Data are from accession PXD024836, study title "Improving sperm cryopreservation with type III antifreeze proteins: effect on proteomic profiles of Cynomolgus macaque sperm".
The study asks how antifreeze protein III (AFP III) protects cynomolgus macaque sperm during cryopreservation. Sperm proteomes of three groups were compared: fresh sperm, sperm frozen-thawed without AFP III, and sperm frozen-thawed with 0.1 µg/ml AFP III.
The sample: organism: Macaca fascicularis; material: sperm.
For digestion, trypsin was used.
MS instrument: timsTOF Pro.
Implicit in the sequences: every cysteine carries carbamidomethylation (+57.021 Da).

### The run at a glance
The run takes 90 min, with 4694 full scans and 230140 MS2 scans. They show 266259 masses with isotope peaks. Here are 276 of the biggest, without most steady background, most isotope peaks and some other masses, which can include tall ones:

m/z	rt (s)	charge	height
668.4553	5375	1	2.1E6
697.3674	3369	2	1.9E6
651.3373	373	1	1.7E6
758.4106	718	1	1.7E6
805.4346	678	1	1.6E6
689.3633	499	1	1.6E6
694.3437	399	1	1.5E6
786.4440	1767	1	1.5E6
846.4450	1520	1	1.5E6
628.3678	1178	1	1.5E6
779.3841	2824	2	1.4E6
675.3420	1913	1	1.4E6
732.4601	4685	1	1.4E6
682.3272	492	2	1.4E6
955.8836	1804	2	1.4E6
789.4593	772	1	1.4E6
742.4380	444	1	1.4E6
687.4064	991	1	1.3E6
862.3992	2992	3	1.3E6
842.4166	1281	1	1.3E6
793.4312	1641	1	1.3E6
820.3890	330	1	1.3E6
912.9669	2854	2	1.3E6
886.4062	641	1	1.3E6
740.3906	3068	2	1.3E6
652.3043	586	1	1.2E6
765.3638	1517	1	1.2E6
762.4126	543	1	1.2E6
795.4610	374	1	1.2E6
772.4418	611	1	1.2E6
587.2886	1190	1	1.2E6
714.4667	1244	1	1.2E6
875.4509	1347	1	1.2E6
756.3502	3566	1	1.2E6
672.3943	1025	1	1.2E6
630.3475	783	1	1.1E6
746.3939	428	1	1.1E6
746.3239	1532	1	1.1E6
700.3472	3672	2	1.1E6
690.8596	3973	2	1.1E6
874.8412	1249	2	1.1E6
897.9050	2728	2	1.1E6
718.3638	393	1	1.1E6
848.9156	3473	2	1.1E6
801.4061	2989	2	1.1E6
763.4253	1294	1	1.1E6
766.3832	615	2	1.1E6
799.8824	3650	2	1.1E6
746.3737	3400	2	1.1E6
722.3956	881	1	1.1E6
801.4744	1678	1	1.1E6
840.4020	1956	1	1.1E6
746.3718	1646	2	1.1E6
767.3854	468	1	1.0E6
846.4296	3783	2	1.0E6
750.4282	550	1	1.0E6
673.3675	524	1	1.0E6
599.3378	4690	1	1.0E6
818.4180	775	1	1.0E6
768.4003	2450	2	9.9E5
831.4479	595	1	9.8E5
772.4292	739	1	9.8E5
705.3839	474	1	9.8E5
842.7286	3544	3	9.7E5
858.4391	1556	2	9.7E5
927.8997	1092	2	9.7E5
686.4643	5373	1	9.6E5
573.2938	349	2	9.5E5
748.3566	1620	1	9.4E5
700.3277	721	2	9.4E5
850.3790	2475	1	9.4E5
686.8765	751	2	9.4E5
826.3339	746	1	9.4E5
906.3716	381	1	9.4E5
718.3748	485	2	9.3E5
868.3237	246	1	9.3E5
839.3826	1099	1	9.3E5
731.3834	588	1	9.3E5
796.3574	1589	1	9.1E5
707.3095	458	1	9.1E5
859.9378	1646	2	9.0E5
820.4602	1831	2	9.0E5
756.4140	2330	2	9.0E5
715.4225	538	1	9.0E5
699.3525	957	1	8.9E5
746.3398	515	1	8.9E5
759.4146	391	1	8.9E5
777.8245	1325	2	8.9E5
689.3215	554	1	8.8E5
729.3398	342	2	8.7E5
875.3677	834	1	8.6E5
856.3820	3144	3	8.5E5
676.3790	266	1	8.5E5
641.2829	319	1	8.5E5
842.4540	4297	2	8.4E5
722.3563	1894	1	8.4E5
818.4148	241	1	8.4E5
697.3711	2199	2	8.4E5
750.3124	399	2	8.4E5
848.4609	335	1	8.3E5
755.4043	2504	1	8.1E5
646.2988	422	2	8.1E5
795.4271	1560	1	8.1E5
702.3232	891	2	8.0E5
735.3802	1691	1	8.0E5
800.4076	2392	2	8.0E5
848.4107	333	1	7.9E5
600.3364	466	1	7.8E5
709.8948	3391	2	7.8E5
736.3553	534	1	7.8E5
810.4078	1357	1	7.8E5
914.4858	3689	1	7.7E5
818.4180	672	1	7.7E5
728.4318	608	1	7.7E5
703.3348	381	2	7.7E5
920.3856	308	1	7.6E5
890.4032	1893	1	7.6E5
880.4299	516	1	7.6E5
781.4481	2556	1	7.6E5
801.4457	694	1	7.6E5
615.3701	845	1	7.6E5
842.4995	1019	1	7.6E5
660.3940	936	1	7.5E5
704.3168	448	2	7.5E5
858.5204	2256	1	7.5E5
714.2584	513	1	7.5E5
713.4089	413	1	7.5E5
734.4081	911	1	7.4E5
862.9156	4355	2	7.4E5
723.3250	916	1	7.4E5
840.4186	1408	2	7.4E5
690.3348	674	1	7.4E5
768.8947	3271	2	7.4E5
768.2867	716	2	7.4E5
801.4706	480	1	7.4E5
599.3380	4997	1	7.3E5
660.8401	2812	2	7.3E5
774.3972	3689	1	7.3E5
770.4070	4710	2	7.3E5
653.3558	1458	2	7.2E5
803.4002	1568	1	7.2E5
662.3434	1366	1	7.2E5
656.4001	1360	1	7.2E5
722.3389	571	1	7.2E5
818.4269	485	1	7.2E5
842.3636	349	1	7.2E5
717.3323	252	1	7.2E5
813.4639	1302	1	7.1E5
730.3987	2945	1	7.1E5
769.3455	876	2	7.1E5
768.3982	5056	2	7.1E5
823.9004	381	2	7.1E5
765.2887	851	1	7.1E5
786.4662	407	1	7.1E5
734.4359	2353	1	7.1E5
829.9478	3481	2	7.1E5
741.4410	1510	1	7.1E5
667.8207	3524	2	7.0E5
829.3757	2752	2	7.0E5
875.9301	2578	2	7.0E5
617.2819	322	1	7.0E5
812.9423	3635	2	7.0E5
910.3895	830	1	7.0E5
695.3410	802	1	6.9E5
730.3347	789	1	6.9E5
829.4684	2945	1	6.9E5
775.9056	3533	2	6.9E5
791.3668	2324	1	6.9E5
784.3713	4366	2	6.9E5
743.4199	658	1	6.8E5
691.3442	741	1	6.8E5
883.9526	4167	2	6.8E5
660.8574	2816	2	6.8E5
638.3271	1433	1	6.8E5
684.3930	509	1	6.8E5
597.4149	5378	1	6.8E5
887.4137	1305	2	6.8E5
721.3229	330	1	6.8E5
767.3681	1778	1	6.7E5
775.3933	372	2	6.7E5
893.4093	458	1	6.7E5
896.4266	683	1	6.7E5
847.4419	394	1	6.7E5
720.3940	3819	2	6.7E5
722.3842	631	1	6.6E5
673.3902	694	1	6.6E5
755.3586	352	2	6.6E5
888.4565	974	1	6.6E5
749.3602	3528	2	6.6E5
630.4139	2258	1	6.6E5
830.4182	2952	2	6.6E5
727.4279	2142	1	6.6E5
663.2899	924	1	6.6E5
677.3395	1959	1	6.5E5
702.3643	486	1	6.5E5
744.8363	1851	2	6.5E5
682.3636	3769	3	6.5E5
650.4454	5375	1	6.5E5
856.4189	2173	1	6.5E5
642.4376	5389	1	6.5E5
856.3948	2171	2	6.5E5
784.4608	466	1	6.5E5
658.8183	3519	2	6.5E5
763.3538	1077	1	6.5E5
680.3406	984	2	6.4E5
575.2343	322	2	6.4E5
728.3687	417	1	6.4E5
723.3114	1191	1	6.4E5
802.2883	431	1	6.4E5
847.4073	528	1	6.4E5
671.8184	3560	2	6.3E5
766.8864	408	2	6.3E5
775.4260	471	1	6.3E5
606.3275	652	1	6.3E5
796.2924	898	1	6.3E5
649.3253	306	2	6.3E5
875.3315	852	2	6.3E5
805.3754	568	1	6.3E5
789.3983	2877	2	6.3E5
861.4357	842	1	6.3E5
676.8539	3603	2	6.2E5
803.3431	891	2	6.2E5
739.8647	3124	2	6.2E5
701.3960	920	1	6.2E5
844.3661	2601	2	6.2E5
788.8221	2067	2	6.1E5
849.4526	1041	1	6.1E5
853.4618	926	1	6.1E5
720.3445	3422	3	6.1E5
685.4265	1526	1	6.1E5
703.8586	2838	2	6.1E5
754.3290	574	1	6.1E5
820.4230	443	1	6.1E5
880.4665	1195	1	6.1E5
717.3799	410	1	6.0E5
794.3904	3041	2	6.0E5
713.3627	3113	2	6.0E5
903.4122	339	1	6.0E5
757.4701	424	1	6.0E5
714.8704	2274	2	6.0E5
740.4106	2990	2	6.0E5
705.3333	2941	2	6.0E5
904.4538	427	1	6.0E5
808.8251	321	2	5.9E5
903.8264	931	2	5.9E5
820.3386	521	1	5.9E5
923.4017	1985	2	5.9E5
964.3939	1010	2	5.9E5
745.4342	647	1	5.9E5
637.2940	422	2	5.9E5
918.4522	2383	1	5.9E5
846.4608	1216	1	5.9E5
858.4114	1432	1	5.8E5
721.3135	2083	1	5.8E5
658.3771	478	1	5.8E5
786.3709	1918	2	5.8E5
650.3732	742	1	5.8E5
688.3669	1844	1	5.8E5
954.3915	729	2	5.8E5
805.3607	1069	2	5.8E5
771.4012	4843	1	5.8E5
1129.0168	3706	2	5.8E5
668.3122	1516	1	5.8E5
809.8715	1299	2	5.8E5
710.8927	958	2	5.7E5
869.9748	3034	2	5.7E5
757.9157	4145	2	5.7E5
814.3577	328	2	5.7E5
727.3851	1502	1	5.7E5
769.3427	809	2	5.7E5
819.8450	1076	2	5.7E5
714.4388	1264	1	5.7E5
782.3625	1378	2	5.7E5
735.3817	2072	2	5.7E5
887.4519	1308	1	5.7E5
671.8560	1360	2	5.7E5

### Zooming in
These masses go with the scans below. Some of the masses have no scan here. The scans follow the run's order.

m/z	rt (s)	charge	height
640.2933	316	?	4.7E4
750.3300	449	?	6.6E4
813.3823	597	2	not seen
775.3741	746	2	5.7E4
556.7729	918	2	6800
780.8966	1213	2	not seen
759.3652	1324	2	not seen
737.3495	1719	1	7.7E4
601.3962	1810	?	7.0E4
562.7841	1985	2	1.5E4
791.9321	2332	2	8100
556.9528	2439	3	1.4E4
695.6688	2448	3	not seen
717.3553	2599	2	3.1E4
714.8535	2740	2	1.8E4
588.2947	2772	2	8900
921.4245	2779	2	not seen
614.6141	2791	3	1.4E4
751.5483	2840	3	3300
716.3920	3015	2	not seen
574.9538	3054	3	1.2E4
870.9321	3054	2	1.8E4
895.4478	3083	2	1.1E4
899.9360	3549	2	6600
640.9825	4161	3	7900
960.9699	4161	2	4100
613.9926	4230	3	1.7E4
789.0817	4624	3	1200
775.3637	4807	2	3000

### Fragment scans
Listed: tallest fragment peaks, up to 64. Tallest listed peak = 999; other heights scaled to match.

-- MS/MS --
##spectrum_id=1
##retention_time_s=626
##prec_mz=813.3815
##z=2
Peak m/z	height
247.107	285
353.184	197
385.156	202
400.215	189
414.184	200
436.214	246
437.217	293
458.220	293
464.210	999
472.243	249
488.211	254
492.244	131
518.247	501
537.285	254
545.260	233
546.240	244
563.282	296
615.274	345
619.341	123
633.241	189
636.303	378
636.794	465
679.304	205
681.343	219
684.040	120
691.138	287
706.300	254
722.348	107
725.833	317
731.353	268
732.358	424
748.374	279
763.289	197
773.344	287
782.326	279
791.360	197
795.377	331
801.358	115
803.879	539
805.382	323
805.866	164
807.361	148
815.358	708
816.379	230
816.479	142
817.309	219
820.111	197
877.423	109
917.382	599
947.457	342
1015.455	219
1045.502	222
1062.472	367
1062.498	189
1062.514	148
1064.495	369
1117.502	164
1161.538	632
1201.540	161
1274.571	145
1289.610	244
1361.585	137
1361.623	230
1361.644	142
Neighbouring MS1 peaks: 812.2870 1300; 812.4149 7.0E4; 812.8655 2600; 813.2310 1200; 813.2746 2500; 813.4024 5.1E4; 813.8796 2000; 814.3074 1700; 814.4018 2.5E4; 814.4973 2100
Annotation: none
Putative peptide: none found

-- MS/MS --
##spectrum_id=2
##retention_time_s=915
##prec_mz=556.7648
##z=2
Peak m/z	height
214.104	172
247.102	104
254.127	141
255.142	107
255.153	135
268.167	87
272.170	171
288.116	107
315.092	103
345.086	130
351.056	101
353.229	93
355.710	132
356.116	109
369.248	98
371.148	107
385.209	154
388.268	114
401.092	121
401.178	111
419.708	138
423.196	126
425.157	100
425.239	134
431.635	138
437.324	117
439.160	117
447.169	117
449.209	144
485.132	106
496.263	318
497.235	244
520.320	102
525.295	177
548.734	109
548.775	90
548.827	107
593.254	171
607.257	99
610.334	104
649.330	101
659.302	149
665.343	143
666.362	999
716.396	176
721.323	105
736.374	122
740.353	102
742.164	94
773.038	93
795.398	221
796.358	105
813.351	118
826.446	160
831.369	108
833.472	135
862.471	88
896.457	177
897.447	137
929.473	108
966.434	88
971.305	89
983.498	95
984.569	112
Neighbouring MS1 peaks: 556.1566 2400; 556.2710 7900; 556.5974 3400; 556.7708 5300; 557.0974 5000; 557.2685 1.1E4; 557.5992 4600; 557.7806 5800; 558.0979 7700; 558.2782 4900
Annotation: 272.170 y2, 496.263 y4, 666.362 y6, 795.398 y7, 896.457 y8, 447.169 b4, 255.142 y2-NH3, 649.330 y6-NH3, 497.235 y9-H2O^2+, 288.116 internal TEG
Putative peptide: TDTEGISHPR
Estimated probability: 0.99

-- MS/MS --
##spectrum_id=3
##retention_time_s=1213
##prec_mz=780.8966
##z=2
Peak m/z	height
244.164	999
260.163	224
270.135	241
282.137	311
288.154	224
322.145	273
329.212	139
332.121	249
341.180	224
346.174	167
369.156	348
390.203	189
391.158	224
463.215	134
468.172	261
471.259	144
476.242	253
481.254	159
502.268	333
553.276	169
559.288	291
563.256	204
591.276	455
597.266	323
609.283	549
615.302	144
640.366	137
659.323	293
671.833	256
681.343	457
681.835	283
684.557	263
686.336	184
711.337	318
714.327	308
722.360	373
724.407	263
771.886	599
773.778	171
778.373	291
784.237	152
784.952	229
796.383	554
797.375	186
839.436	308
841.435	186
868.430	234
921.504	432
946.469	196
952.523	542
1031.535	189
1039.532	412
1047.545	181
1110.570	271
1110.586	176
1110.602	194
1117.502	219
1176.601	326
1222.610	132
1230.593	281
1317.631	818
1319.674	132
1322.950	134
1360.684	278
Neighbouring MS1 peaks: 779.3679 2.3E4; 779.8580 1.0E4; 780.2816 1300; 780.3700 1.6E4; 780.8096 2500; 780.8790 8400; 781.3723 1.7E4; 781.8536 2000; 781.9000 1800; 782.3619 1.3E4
Annotation: 244.164 y2, 711.337 y7, 839.436 y8, 952.523 y9, 1110.586 y11, 1360.684 y13, 288.154 b3, 609.283 b6, 722.360 b7, 921.504 b9, 1317.631 b13, 659.323 b13^2+, 341.180 y3-H2O, 671.833 y13-H2O^2+, 591.276 b6-H2O, 481.254 b10-NH3^2+, 1047.545 b11-H2O, 260.163 a3, 771.886 p-H2O^2+
Putative peptide: SLSYASLKAGSHDPK
Estimated probability: 0.99

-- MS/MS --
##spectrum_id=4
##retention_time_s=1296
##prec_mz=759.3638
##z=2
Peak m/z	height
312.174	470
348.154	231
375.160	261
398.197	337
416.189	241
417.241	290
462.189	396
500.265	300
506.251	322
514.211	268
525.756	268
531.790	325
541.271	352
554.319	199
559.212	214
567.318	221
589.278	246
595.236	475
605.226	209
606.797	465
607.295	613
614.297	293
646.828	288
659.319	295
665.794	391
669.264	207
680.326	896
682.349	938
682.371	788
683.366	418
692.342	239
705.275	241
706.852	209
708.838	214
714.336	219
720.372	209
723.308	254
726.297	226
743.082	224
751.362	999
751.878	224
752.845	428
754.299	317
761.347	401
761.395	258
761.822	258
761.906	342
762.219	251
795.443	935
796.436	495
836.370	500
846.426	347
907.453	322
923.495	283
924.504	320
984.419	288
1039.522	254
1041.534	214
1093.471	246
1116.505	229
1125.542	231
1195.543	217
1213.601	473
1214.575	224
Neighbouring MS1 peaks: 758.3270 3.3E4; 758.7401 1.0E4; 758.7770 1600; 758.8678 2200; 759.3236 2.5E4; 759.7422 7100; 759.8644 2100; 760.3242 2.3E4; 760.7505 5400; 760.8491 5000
Annotation: 312.174 y2, 682.371 y5, 795.443 y6, 923.495 y7, 1125.542 y9, 606.797 y10^2+, 680.326 y11^2+, 708.838 y12^2+, 595.236 b6, 836.370 b8, 1093.471 b10, 1195.543 y10-NH3, 375.160 b4-H2O, 462.189 b5-H2O, 705.275 b7-H2O, 607.295 y10^2+ isotope, 924.504 y7 isotope
Putative peptide: TGFSSDQIEQLHR
Estimated probability: 0.99

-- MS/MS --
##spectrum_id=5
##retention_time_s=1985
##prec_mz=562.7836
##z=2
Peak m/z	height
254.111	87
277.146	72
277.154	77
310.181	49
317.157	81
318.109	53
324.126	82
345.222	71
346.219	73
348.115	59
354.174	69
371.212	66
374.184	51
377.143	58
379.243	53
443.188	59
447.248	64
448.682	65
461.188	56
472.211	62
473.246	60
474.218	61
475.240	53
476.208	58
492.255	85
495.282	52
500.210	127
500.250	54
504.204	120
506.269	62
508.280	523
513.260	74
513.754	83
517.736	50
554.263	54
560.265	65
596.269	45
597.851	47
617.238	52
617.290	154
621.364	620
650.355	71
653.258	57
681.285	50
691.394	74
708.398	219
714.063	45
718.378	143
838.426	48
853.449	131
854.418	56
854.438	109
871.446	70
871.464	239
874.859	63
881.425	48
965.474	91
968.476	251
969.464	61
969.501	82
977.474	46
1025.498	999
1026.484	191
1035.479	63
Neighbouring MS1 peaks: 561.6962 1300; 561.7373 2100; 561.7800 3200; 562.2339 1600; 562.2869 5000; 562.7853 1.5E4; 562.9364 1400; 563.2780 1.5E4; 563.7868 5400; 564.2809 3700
Annotation: 345.222 y3, 508.280 y4, 621.364 y5, 708.398 y6, 871.464 y7, 968.476 y8, 1025.498 y9, 513.260 y9^2+, 254.111 b3, 504.204 b5, 617.290 b6, 853.449 y7-H2O, 854.438 y7-NH3, 476.208 a5, 277.154 internal LY, 348.115 internal D[Dehydrated]YS
Putative peptide: VGD[Dehydrated]YSLYIGR
Estimated probability: 0.90

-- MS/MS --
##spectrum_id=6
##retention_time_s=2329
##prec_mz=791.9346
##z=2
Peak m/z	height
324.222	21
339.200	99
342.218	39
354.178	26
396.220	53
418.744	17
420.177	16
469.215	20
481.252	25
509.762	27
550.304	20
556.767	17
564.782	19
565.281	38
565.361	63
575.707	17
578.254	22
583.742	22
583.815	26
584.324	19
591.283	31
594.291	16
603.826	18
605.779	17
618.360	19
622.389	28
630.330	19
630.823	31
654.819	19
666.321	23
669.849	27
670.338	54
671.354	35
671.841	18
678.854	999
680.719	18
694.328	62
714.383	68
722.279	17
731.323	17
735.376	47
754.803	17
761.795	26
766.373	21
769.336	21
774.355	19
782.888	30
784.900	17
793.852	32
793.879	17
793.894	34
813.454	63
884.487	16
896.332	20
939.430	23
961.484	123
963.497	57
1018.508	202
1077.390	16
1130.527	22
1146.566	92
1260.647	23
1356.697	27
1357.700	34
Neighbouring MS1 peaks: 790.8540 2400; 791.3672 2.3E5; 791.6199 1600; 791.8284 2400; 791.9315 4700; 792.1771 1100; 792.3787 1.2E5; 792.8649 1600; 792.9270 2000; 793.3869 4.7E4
Annotation: 694.328 y6, 961.484 y9, 481.252 y9^2+, 1018.508 y10, 509.762 y10^2+, 1146.566 y11, 630.330 y12^2+, 1356.697 y13, 678.854 y13^2+, 324.222 b3, 565.361 b5, 622.389 b6, 564.782 y11-H2O^2+, 565.281 y11-NH3^2+, 669.849 y13-H2O^2+, 670.338 y13-NH3^2+, 339.200 internal PLQ, 396.220 internal PLQG, 1357.700 y13 isotope
Putative peptide: IIPLQGPGLTTTESR
Estimated probability: 0.90

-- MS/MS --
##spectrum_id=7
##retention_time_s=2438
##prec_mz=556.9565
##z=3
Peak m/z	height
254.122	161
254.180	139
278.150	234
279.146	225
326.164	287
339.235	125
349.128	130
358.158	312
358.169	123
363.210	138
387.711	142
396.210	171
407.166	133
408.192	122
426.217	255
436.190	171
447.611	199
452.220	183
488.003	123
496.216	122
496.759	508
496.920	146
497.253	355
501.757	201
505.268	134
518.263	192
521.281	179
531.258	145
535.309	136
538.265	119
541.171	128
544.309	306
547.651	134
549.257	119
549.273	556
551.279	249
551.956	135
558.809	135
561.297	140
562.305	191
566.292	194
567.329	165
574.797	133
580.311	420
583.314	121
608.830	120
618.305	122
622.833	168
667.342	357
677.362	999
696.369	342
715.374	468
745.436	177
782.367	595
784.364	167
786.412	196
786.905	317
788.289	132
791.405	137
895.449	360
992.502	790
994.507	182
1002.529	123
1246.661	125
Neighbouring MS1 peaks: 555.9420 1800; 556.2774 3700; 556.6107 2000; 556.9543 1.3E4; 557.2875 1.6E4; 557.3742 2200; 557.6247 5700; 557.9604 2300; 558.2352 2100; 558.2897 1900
Annotation: 278.150 y2, 667.342 y5, 782.367 y6, 895.449 y7, 992.502 y8, 496.759 y8^2+, 786.412 y14^2+, 436.190 b5, 549.273 b6, 677.362 b7, 387.711 b8^2+, 1002.529 b10, 622.833 b12^2+, 696.369 b13^2+, 408.192 y3-NH3, 608.830 y10-NH3^2+, 531.258 b6-H2O, 521.281 a6, 551.279 p-NH3^3+, 339.235 internal LKP, 358.158 internal DIE
Putative peptide: PSGHGLKPLDIEFMK
Estimated probability: 0.99

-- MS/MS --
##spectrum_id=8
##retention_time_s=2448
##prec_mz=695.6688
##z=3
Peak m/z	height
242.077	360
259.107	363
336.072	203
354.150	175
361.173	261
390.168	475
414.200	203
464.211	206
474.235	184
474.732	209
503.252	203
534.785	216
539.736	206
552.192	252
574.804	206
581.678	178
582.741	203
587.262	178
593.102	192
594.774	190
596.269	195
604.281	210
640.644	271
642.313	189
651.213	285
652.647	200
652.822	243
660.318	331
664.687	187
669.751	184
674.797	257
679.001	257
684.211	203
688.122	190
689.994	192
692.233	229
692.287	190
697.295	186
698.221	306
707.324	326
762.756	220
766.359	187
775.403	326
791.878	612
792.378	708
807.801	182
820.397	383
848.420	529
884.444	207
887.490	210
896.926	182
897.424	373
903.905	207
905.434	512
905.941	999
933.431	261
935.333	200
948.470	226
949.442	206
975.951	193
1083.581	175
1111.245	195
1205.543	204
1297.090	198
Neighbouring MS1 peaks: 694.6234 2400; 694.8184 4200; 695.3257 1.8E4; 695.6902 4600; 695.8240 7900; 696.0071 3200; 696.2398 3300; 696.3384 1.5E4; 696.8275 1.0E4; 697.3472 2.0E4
Annotation: 707.324 y5, 820.397 y6, 948.470 y7, 474.732 y7^2+, 1205.543 y9, 791.878 y12^2+, 848.420 y13^2+, 905.434 y14^2+, 390.168 b3, 503.252 b4, 594.774 y9-NH3^2+, 896.926 y14-NH3^2+, 259.107 b2-NH3, 689.994 p-NH3^3+, 792.378 y12^2+ isotope, 897.424 y14-NH3^2+ isotope, 905.941 y14^2+ isotope
Putative peptide: FQNLTYLEQQLEEHHR
Estimated probability: 0.90

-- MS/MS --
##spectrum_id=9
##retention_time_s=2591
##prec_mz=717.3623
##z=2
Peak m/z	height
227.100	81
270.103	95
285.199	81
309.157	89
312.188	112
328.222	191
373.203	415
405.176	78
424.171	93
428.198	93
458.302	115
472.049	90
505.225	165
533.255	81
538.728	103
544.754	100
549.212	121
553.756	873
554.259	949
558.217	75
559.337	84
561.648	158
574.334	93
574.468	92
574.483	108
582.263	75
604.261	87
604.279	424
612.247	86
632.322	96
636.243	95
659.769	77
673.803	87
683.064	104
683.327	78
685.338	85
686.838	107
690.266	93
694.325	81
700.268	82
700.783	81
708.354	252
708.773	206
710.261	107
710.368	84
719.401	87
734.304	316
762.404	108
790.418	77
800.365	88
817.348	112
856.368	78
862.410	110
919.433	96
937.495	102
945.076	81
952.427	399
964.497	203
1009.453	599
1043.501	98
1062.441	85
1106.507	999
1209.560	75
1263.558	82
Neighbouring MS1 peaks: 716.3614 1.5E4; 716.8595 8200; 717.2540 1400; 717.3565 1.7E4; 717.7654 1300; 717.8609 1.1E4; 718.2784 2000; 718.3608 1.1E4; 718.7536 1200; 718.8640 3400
Annotation: 373.203 y3, 683.327 y5, 428.198 y7^2+, 952.427 y8, 1009.453 y9, 505.225 y9^2+, 1106.507 y10, 553.756 y10^2+, 604.279 y11^2+, 328.222 b3, 544.754 y10-H2O^2+, 1043.501 b10-H2O, 708.354 p-H2O^2+, 227.100 internal PE, 270.103 internal PGD, 312.188 internal LTP, 554.259 y10^2+ isotope
Putative peptide: LLTPGPGDYFPEK
Estimated probability: 0.99

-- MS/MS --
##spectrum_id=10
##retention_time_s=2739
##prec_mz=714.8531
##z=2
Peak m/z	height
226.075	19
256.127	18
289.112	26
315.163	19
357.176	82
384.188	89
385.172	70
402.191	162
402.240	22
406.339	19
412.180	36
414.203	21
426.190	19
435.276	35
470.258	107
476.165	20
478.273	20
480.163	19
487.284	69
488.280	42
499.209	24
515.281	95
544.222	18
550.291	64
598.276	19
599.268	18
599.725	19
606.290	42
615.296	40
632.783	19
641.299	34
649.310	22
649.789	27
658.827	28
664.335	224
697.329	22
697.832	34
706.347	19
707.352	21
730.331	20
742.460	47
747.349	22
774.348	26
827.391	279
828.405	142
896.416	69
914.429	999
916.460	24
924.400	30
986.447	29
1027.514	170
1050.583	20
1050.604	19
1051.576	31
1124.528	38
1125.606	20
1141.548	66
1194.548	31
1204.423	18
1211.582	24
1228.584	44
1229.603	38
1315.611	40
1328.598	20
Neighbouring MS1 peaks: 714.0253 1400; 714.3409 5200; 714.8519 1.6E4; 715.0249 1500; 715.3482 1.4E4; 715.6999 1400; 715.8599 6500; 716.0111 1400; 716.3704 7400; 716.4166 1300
Annotation: 435.276 y3, 550.291 y4, 664.335 y5, 827.391 y6, 414.203 y6^2+, 914.429 y7, 1027.514 y8, 1141.548 y9, 1228.584 y10, 1315.611 y11, 402.191 b4, 515.281 b5, 896.416 y7-H2O, 1124.528 y9-NH3, 1211.582 y10-NH3, 606.290 y10-NH3^2+, 649.310 y11-H2O^2+, 649.789 y11-NH3^2+, 384.188 b4-H2O, 385.172 b4-NH3, 747.349 b7-H2O, 487.284 a5, 706.347 p-NH3^2+, 289.112 internal SSN, 315.163 internal SNI
Putative peptide: LSSNISYNDFLR
Estimated probability: 0.99

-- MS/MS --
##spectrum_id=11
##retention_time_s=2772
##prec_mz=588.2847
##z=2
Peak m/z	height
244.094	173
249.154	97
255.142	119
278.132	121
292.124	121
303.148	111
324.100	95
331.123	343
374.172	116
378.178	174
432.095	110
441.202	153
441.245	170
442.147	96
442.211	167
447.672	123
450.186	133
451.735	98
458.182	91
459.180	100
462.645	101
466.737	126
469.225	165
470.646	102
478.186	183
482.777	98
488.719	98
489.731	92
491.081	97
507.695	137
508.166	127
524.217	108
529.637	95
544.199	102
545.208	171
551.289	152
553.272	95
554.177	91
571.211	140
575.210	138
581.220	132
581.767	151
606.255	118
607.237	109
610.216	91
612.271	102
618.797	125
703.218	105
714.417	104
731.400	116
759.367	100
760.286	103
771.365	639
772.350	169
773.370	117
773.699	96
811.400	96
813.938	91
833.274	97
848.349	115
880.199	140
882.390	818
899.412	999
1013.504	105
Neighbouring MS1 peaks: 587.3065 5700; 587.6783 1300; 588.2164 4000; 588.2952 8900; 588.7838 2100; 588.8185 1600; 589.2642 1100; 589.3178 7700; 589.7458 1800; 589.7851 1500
Annotation: 441.245 y3, 771.365 y6, 899.412 y7, 882.390 b7, 331.123 internal QSD, 459.180 internal QSDQ
Putative peptide: YIQSDQFFK
Estimated probability: 0.90

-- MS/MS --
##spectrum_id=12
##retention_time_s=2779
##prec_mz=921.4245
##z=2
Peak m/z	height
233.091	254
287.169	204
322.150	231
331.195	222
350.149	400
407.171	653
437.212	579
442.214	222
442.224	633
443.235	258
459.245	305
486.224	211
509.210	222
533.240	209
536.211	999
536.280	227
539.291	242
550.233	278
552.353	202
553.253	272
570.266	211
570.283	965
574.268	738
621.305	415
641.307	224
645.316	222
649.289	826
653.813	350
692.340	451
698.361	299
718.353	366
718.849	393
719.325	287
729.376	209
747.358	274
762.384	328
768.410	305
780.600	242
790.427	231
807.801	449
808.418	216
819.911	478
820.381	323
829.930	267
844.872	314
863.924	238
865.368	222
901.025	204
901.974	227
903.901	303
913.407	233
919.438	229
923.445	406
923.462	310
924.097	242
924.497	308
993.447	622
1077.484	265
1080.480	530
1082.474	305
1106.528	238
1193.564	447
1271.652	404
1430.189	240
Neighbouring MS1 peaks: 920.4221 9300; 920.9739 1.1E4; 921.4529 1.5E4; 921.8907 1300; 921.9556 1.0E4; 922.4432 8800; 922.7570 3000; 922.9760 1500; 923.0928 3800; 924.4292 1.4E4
Annotation: 437.212 y3, 574.268 y4, 993.447 y7, 1080.480 y8, 1193.564 y9, 718.353 y11^2+, 350.149 b2, 407.171 b3, 536.211 b4, 649.289 b5, 762.384 b6, 719.325 y5-H2O, 645.316 y10-NH3^2+, 322.150 a2, 718.849 y11^2+ isotope
Putative peptide: YWGEIISQQYHFDR
Estimated probability: 0.99

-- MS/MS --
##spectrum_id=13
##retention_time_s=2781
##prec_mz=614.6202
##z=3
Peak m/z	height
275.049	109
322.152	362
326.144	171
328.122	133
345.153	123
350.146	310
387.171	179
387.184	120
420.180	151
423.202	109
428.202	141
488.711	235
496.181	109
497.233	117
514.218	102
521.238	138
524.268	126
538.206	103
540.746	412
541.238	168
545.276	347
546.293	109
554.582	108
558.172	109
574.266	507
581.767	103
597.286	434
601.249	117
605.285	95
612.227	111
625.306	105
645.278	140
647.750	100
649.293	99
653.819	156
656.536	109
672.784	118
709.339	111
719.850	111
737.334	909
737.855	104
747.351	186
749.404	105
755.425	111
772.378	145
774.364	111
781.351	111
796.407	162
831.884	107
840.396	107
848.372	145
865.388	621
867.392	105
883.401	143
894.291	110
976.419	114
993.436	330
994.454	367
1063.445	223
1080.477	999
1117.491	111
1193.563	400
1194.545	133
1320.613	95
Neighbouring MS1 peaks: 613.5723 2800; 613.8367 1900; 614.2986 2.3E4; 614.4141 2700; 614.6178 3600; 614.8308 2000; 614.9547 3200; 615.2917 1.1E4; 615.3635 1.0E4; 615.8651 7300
Same neutral mass as scan 12, at another charge and at about the same time. Recurring here: that scan's b2, b5, y4, y7, y8 and y9.
Annotation: 574.266 y4, 737.334 y5, 865.388 y6, 993.436 y7, 497.233 y7^2+, 1080.477 y8, 540.746 y8^2+, 1193.563 y9, 597.286 y9^2+, 653.819 y10^2+, 350.146 b2, 649.293 b5, 420.180 y3-NH3, 848.372 y6-NH3, 976.419 y7-NH3, 488.711 y7-NH3^2+, 1063.445 y8-NH3, 709.339 y11-H2O^2+, 737.855 y12-H2O^2+, 322.152 a2
Putative peptide: YWGEIISQQYHFDR
Estimated probability: 0.99

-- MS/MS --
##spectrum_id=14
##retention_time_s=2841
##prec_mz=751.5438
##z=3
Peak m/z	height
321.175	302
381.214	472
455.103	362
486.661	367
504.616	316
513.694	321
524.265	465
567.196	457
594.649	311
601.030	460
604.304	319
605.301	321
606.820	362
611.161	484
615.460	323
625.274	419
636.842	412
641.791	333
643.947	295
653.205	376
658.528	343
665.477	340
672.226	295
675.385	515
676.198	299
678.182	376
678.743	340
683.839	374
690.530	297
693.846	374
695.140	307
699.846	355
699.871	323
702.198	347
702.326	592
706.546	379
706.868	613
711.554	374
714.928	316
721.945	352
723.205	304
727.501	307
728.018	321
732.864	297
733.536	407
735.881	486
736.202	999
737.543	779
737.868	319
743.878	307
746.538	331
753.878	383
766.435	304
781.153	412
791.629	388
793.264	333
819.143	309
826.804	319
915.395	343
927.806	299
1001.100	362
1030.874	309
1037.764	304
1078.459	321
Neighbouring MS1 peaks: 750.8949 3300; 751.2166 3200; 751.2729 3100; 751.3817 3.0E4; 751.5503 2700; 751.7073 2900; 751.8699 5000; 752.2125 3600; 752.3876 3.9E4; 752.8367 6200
Annotation: none
Putative peptide: unknown

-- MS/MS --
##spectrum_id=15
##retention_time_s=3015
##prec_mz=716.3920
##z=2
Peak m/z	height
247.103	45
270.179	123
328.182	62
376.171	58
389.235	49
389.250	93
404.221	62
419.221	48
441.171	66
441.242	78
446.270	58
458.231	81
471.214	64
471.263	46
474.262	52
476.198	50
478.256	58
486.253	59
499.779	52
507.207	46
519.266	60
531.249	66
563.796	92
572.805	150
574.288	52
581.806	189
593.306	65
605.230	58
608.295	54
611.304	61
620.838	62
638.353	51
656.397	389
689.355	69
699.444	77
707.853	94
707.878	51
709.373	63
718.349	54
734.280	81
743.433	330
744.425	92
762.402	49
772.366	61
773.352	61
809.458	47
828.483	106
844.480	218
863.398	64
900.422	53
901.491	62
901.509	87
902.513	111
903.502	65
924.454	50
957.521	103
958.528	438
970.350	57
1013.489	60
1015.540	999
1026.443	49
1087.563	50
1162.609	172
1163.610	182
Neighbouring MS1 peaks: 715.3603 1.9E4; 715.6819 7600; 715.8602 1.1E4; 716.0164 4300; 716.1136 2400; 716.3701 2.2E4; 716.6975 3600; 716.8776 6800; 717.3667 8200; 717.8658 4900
Annotation: 656.397 y6, 743.433 y7, 844.480 y8, 901.509 y9, 958.528 y10, 1015.540 y11, 1162.609 y12, 581.806 y12^2+, 638.353 y13^2+, 270.179 b3, 474.262 b5, 689.355 b8, 572.805 y12-H2O^2+, 446.270 a5, 707.878 p-NH3^2+, 1163.610 y12 isotope
Putative peptide: GVLFGGGTSPALLSR
Estimated probability: 0.99

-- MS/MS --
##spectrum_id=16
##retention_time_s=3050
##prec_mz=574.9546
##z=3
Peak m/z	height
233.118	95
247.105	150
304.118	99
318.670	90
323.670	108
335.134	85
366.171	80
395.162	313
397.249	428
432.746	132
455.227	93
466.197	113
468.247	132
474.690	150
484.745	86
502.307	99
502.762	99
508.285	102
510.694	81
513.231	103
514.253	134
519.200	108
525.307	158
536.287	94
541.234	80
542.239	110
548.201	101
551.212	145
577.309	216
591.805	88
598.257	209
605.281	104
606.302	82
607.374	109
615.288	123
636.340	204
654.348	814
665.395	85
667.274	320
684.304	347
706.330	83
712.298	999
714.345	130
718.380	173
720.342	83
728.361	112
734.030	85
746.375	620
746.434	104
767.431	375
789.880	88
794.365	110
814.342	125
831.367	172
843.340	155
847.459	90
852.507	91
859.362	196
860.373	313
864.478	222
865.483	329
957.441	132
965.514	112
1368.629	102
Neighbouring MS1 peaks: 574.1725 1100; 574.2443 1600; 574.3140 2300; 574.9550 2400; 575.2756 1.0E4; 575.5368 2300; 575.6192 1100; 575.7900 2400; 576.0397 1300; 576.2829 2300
Annotation: 397.249 y3, 525.307 y4, 654.348 y5, 767.431 y6, 864.478 y7, 432.746 y7^2+, 591.805 y10^2+, 541.234 b4, 598.257 b5, 712.298 b6, 859.362 b7, 508.285 y4-NH3, 636.340 y5-H2O, 318.670 y5-H2O^2+, 847.459 y7-NH3, 684.304 a6, 831.367 a7, 395.162 internal EQH, 718.380 internal PLEQHL
Putative peptide: FFT[Dehydrated]YGNFPLEQHLK
Estimated probability: 0.85

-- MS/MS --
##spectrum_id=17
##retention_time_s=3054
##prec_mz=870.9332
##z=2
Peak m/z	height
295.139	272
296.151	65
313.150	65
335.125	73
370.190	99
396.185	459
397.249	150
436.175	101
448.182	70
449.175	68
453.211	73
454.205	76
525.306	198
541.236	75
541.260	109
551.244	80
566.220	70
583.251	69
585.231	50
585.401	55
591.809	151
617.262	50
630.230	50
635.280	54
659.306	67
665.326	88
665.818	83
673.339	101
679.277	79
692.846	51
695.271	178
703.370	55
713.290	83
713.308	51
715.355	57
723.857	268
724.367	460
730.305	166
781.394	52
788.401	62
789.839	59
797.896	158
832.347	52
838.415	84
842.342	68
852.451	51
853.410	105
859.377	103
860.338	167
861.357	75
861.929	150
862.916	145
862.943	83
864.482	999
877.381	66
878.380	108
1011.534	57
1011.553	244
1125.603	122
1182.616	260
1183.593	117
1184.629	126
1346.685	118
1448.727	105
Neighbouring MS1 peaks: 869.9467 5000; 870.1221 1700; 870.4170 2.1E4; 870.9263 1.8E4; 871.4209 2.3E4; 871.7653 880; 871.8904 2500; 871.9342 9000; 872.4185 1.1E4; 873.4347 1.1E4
Against scan 16, the neutral mass is about 18.01 Da heavier. The peaks in common include scan 16's y3, y4, y7 and y10^2+. Moved by the same mass: scan 16's b6 to 730.305, b7 to 877.381.
Annotation: 397.249 y3, 525.306 y4, 864.482 y7, 1011.553 y8, 1125.603 y9, 1182.616 y10, 591.809 y10^2+, 673.339 y11^2+, 723.857 y12^2+, 295.139 b2, 396.185 b3, 730.305 b6, 877.381 b7, 797.896 b13^2+, 715.355 y12-NH3^2+, 788.401 y13-H2O^2+, 541.236 b4-H2O, 713.290 b6-NH3, 859.377 b7-H2O, 860.338 b7-NH3, 861.929 p-H2O^2+, 436.175 internal TYGN
Putative peptide: FFTYGNFPLEQHLK
Estimated probability: 0.99

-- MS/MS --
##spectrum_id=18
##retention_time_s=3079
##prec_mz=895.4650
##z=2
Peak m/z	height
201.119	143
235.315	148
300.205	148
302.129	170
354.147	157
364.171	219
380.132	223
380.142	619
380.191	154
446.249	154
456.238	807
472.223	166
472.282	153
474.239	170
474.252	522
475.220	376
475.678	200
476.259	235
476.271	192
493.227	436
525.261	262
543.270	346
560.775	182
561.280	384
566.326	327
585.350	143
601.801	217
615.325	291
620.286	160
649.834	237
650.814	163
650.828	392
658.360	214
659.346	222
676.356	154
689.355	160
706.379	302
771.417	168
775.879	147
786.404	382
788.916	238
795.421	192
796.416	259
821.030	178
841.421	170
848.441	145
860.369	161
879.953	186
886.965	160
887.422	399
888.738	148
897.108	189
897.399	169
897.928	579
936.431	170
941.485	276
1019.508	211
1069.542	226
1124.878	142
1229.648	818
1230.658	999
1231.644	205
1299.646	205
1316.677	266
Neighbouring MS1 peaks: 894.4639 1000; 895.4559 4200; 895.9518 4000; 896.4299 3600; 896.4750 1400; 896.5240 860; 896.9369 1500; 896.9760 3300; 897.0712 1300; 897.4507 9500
Annotation: 476.271 y4, 1019.508 y9, 1229.648 y11, 615.325 y11^2+, 1316.677 y12, 795.421 y15^2+, 201.119 b2, 474.252 b5, 561.280 b6, 771.417 b8, 1299.646 y12-NH3, 649.834 y12-H2O^2+, 786.404 y15-H2O^2+, 456.238 b5-H2O, 543.270 b6-H2O, 886.965 p-NH3^2+, 302.129 internal EAT, 1230.658 y11 isotope
Putative peptide: TVTTASPLEEATLSELK
Estimated probability: 0.60

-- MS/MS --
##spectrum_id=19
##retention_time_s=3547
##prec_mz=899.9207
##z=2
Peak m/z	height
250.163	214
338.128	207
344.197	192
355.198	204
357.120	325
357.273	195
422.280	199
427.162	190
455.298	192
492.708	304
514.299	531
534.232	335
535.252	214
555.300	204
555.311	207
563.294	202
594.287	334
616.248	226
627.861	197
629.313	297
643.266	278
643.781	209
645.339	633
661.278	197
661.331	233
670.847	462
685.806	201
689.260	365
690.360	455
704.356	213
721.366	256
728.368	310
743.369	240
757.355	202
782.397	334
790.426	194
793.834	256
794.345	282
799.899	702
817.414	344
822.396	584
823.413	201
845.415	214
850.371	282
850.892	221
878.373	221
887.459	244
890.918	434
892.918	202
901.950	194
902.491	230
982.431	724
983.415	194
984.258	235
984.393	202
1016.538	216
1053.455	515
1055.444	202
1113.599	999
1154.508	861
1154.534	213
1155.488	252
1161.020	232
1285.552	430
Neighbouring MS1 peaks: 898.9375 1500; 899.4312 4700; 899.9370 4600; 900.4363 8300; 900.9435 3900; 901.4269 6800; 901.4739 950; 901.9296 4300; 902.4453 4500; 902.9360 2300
Annotation: 594.287 y5, 822.396 y7, 982.431 y8, 1053.455 y9, 1154.508 y10, 1285.552 y11, 643.266 y11^2+, 793.834 y14^2+, 514.299 b5, 645.339 b6, 817.414 b8, 728.368 b7-H2O, 890.918 p-H2O^2+
Putative peptide: VIGLMMTACDLCSVTK
Estimated probability: 0.90

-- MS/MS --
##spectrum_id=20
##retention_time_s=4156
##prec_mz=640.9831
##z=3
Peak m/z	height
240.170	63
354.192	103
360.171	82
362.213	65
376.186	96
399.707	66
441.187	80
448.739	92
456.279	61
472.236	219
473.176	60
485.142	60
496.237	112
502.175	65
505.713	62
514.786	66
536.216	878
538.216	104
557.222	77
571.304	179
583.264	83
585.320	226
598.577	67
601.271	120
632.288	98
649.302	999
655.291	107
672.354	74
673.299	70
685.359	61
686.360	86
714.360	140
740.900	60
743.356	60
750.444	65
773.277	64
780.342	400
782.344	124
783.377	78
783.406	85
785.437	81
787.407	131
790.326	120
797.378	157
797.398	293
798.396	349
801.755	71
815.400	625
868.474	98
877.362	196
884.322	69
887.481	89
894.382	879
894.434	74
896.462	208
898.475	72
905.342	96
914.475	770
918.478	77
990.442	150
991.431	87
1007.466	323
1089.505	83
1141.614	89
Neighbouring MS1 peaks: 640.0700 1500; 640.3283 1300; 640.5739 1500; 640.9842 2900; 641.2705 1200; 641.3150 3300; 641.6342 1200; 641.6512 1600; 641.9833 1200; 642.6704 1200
Annotation: 376.186 y3, 536.216 y4, 649.302 y5, 780.342 y6, 894.382 y7, 1007.466 y8, 472.236 b4, 585.320 b5, 714.360 b6, 815.400 b7, 914.475 b8, 571.304 b10^2+, 877.362 y7-NH3, 990.442 y8-NH3, 1089.505 y9-NH3, 797.398 b7-H2O, 896.462 b8-H2O, 448.739 b8-H2O^2+, 787.407 a7
Putative peptide: KIDDIETVINMLCNSR
Estimated probability: 0.99

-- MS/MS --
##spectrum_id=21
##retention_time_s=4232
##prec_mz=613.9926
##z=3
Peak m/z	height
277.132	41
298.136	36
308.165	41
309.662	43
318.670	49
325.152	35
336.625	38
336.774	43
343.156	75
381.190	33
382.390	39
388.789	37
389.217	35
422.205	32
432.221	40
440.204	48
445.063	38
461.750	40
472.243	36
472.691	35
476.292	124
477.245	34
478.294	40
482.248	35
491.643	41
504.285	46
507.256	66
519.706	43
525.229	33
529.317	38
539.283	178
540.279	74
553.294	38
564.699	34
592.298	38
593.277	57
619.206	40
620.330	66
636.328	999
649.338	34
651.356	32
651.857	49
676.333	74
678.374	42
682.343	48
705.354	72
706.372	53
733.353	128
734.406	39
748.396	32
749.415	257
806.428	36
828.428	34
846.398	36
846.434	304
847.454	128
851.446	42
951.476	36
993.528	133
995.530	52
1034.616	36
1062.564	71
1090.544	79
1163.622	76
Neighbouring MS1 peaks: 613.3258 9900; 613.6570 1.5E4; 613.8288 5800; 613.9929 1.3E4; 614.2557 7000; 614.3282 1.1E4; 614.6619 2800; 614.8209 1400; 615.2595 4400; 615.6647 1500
Annotation: 539.283 y5, 636.328 y6, 318.670 y6^2+, 749.415 y7, 993.528 y9, 540.279 b5, 847.454 b8, 651.356 b12^2+, 309.662 y6-H2O^2+, 651.857 b12^2+ isotope
Putative peptide: [Carbamyl]-VSNPVHGLPFLPGTSFK
Estimated probability: 0.40

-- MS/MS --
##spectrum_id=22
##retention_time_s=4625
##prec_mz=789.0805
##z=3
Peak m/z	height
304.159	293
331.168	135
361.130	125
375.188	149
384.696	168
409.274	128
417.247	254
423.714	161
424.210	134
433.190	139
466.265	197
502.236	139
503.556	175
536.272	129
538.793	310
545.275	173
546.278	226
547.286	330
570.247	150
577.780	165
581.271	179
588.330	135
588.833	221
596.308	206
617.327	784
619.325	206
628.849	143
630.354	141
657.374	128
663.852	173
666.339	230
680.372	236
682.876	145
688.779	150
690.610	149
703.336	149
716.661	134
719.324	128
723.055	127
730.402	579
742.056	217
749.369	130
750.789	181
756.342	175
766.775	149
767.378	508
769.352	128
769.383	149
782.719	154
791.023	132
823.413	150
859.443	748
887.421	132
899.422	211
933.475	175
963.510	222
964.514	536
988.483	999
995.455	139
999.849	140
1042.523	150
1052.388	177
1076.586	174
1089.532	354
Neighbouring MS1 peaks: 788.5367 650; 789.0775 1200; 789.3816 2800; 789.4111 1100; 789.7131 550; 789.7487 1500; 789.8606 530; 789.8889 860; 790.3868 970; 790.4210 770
Annotation: 304.159 y2, 417.247 y3, 546.278 y4, 617.327 y5, 730.402 y6, 859.443 y7, 988.483 y8, 1089.532 y9, 545.275 y9^2+, 466.265 b5, 666.339 b7, 767.378 b8, 963.510 b10, 1076.586 b11, 536.272 y9-H2O^2+, 749.369 b8-H2O
Putative peptide: SPPIAEATPVIVTTEEIAEIER
Estimated probability: 0.99

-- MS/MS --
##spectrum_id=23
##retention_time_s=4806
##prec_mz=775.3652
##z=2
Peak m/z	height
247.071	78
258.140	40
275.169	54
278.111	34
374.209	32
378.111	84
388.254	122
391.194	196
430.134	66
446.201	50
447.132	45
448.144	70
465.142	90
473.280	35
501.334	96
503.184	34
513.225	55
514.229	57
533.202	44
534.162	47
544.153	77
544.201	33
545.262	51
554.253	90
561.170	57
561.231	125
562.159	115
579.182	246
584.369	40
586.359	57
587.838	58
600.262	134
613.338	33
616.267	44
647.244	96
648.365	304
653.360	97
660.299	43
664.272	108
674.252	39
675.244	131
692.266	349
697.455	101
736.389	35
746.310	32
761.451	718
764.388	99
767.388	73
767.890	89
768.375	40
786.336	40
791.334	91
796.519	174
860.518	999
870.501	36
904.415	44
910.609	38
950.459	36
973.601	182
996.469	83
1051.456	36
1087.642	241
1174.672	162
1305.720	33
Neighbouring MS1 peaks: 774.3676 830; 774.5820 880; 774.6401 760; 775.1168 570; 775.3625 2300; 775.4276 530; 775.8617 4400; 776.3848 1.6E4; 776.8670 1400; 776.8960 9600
Annotation: 513.225 y4, 600.262 y5, 786.336 y6, 996.469 y8, 278.111 b2, 391.194 b3, 554.253 b4, 764.388 b6, 950.459 b7, 736.389 a6
Putative peptide: NYLYPIWSPYAY
Estimated probability: 0.85

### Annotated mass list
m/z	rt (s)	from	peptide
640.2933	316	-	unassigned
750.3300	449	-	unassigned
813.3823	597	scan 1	unassigned
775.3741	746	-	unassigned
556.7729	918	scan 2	TDTEGISHPR
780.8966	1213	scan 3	SLSYASLKAGSHDPK
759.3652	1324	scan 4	TGFSSDQIEQLHR
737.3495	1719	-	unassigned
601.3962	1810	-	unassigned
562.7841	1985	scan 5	VGD[Dehydrated]YSLYIGR
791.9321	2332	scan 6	IIPLQGPGLTTTESR
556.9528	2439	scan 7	PSGHGLKPLDIEFMK
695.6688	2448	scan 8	FQNLTYLEQQLEEHHR
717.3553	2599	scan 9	LLTPGPGDYFPEK
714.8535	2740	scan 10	LSSNISYNDFLR
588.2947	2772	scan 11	YIQSDQFFK
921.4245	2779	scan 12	YWGEIISQQYHFDR
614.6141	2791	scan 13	YWGEIISQQYHFDR
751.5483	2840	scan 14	unassigned
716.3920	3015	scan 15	GVLFGGGTSPALLSR
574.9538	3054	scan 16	FFT[Dehydrated]YGNFPLEQHLK
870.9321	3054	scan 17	FFTYGNFPLEQHLK
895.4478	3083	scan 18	TVTTASPLEEATLSELK (uncertain)
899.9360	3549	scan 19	VIGLMMTACDLCSVTK
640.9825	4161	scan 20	KIDDIETVINMLCNSR
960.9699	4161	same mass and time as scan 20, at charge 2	KIDDIETVINMLCNSR
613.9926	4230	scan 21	[Carbamyl]-VSNPVHGLPFLPGTSFK (only a guess)
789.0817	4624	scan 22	SPPIAEATPVIVTTEEIAEIER
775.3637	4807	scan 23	NYLYPIWSPYAY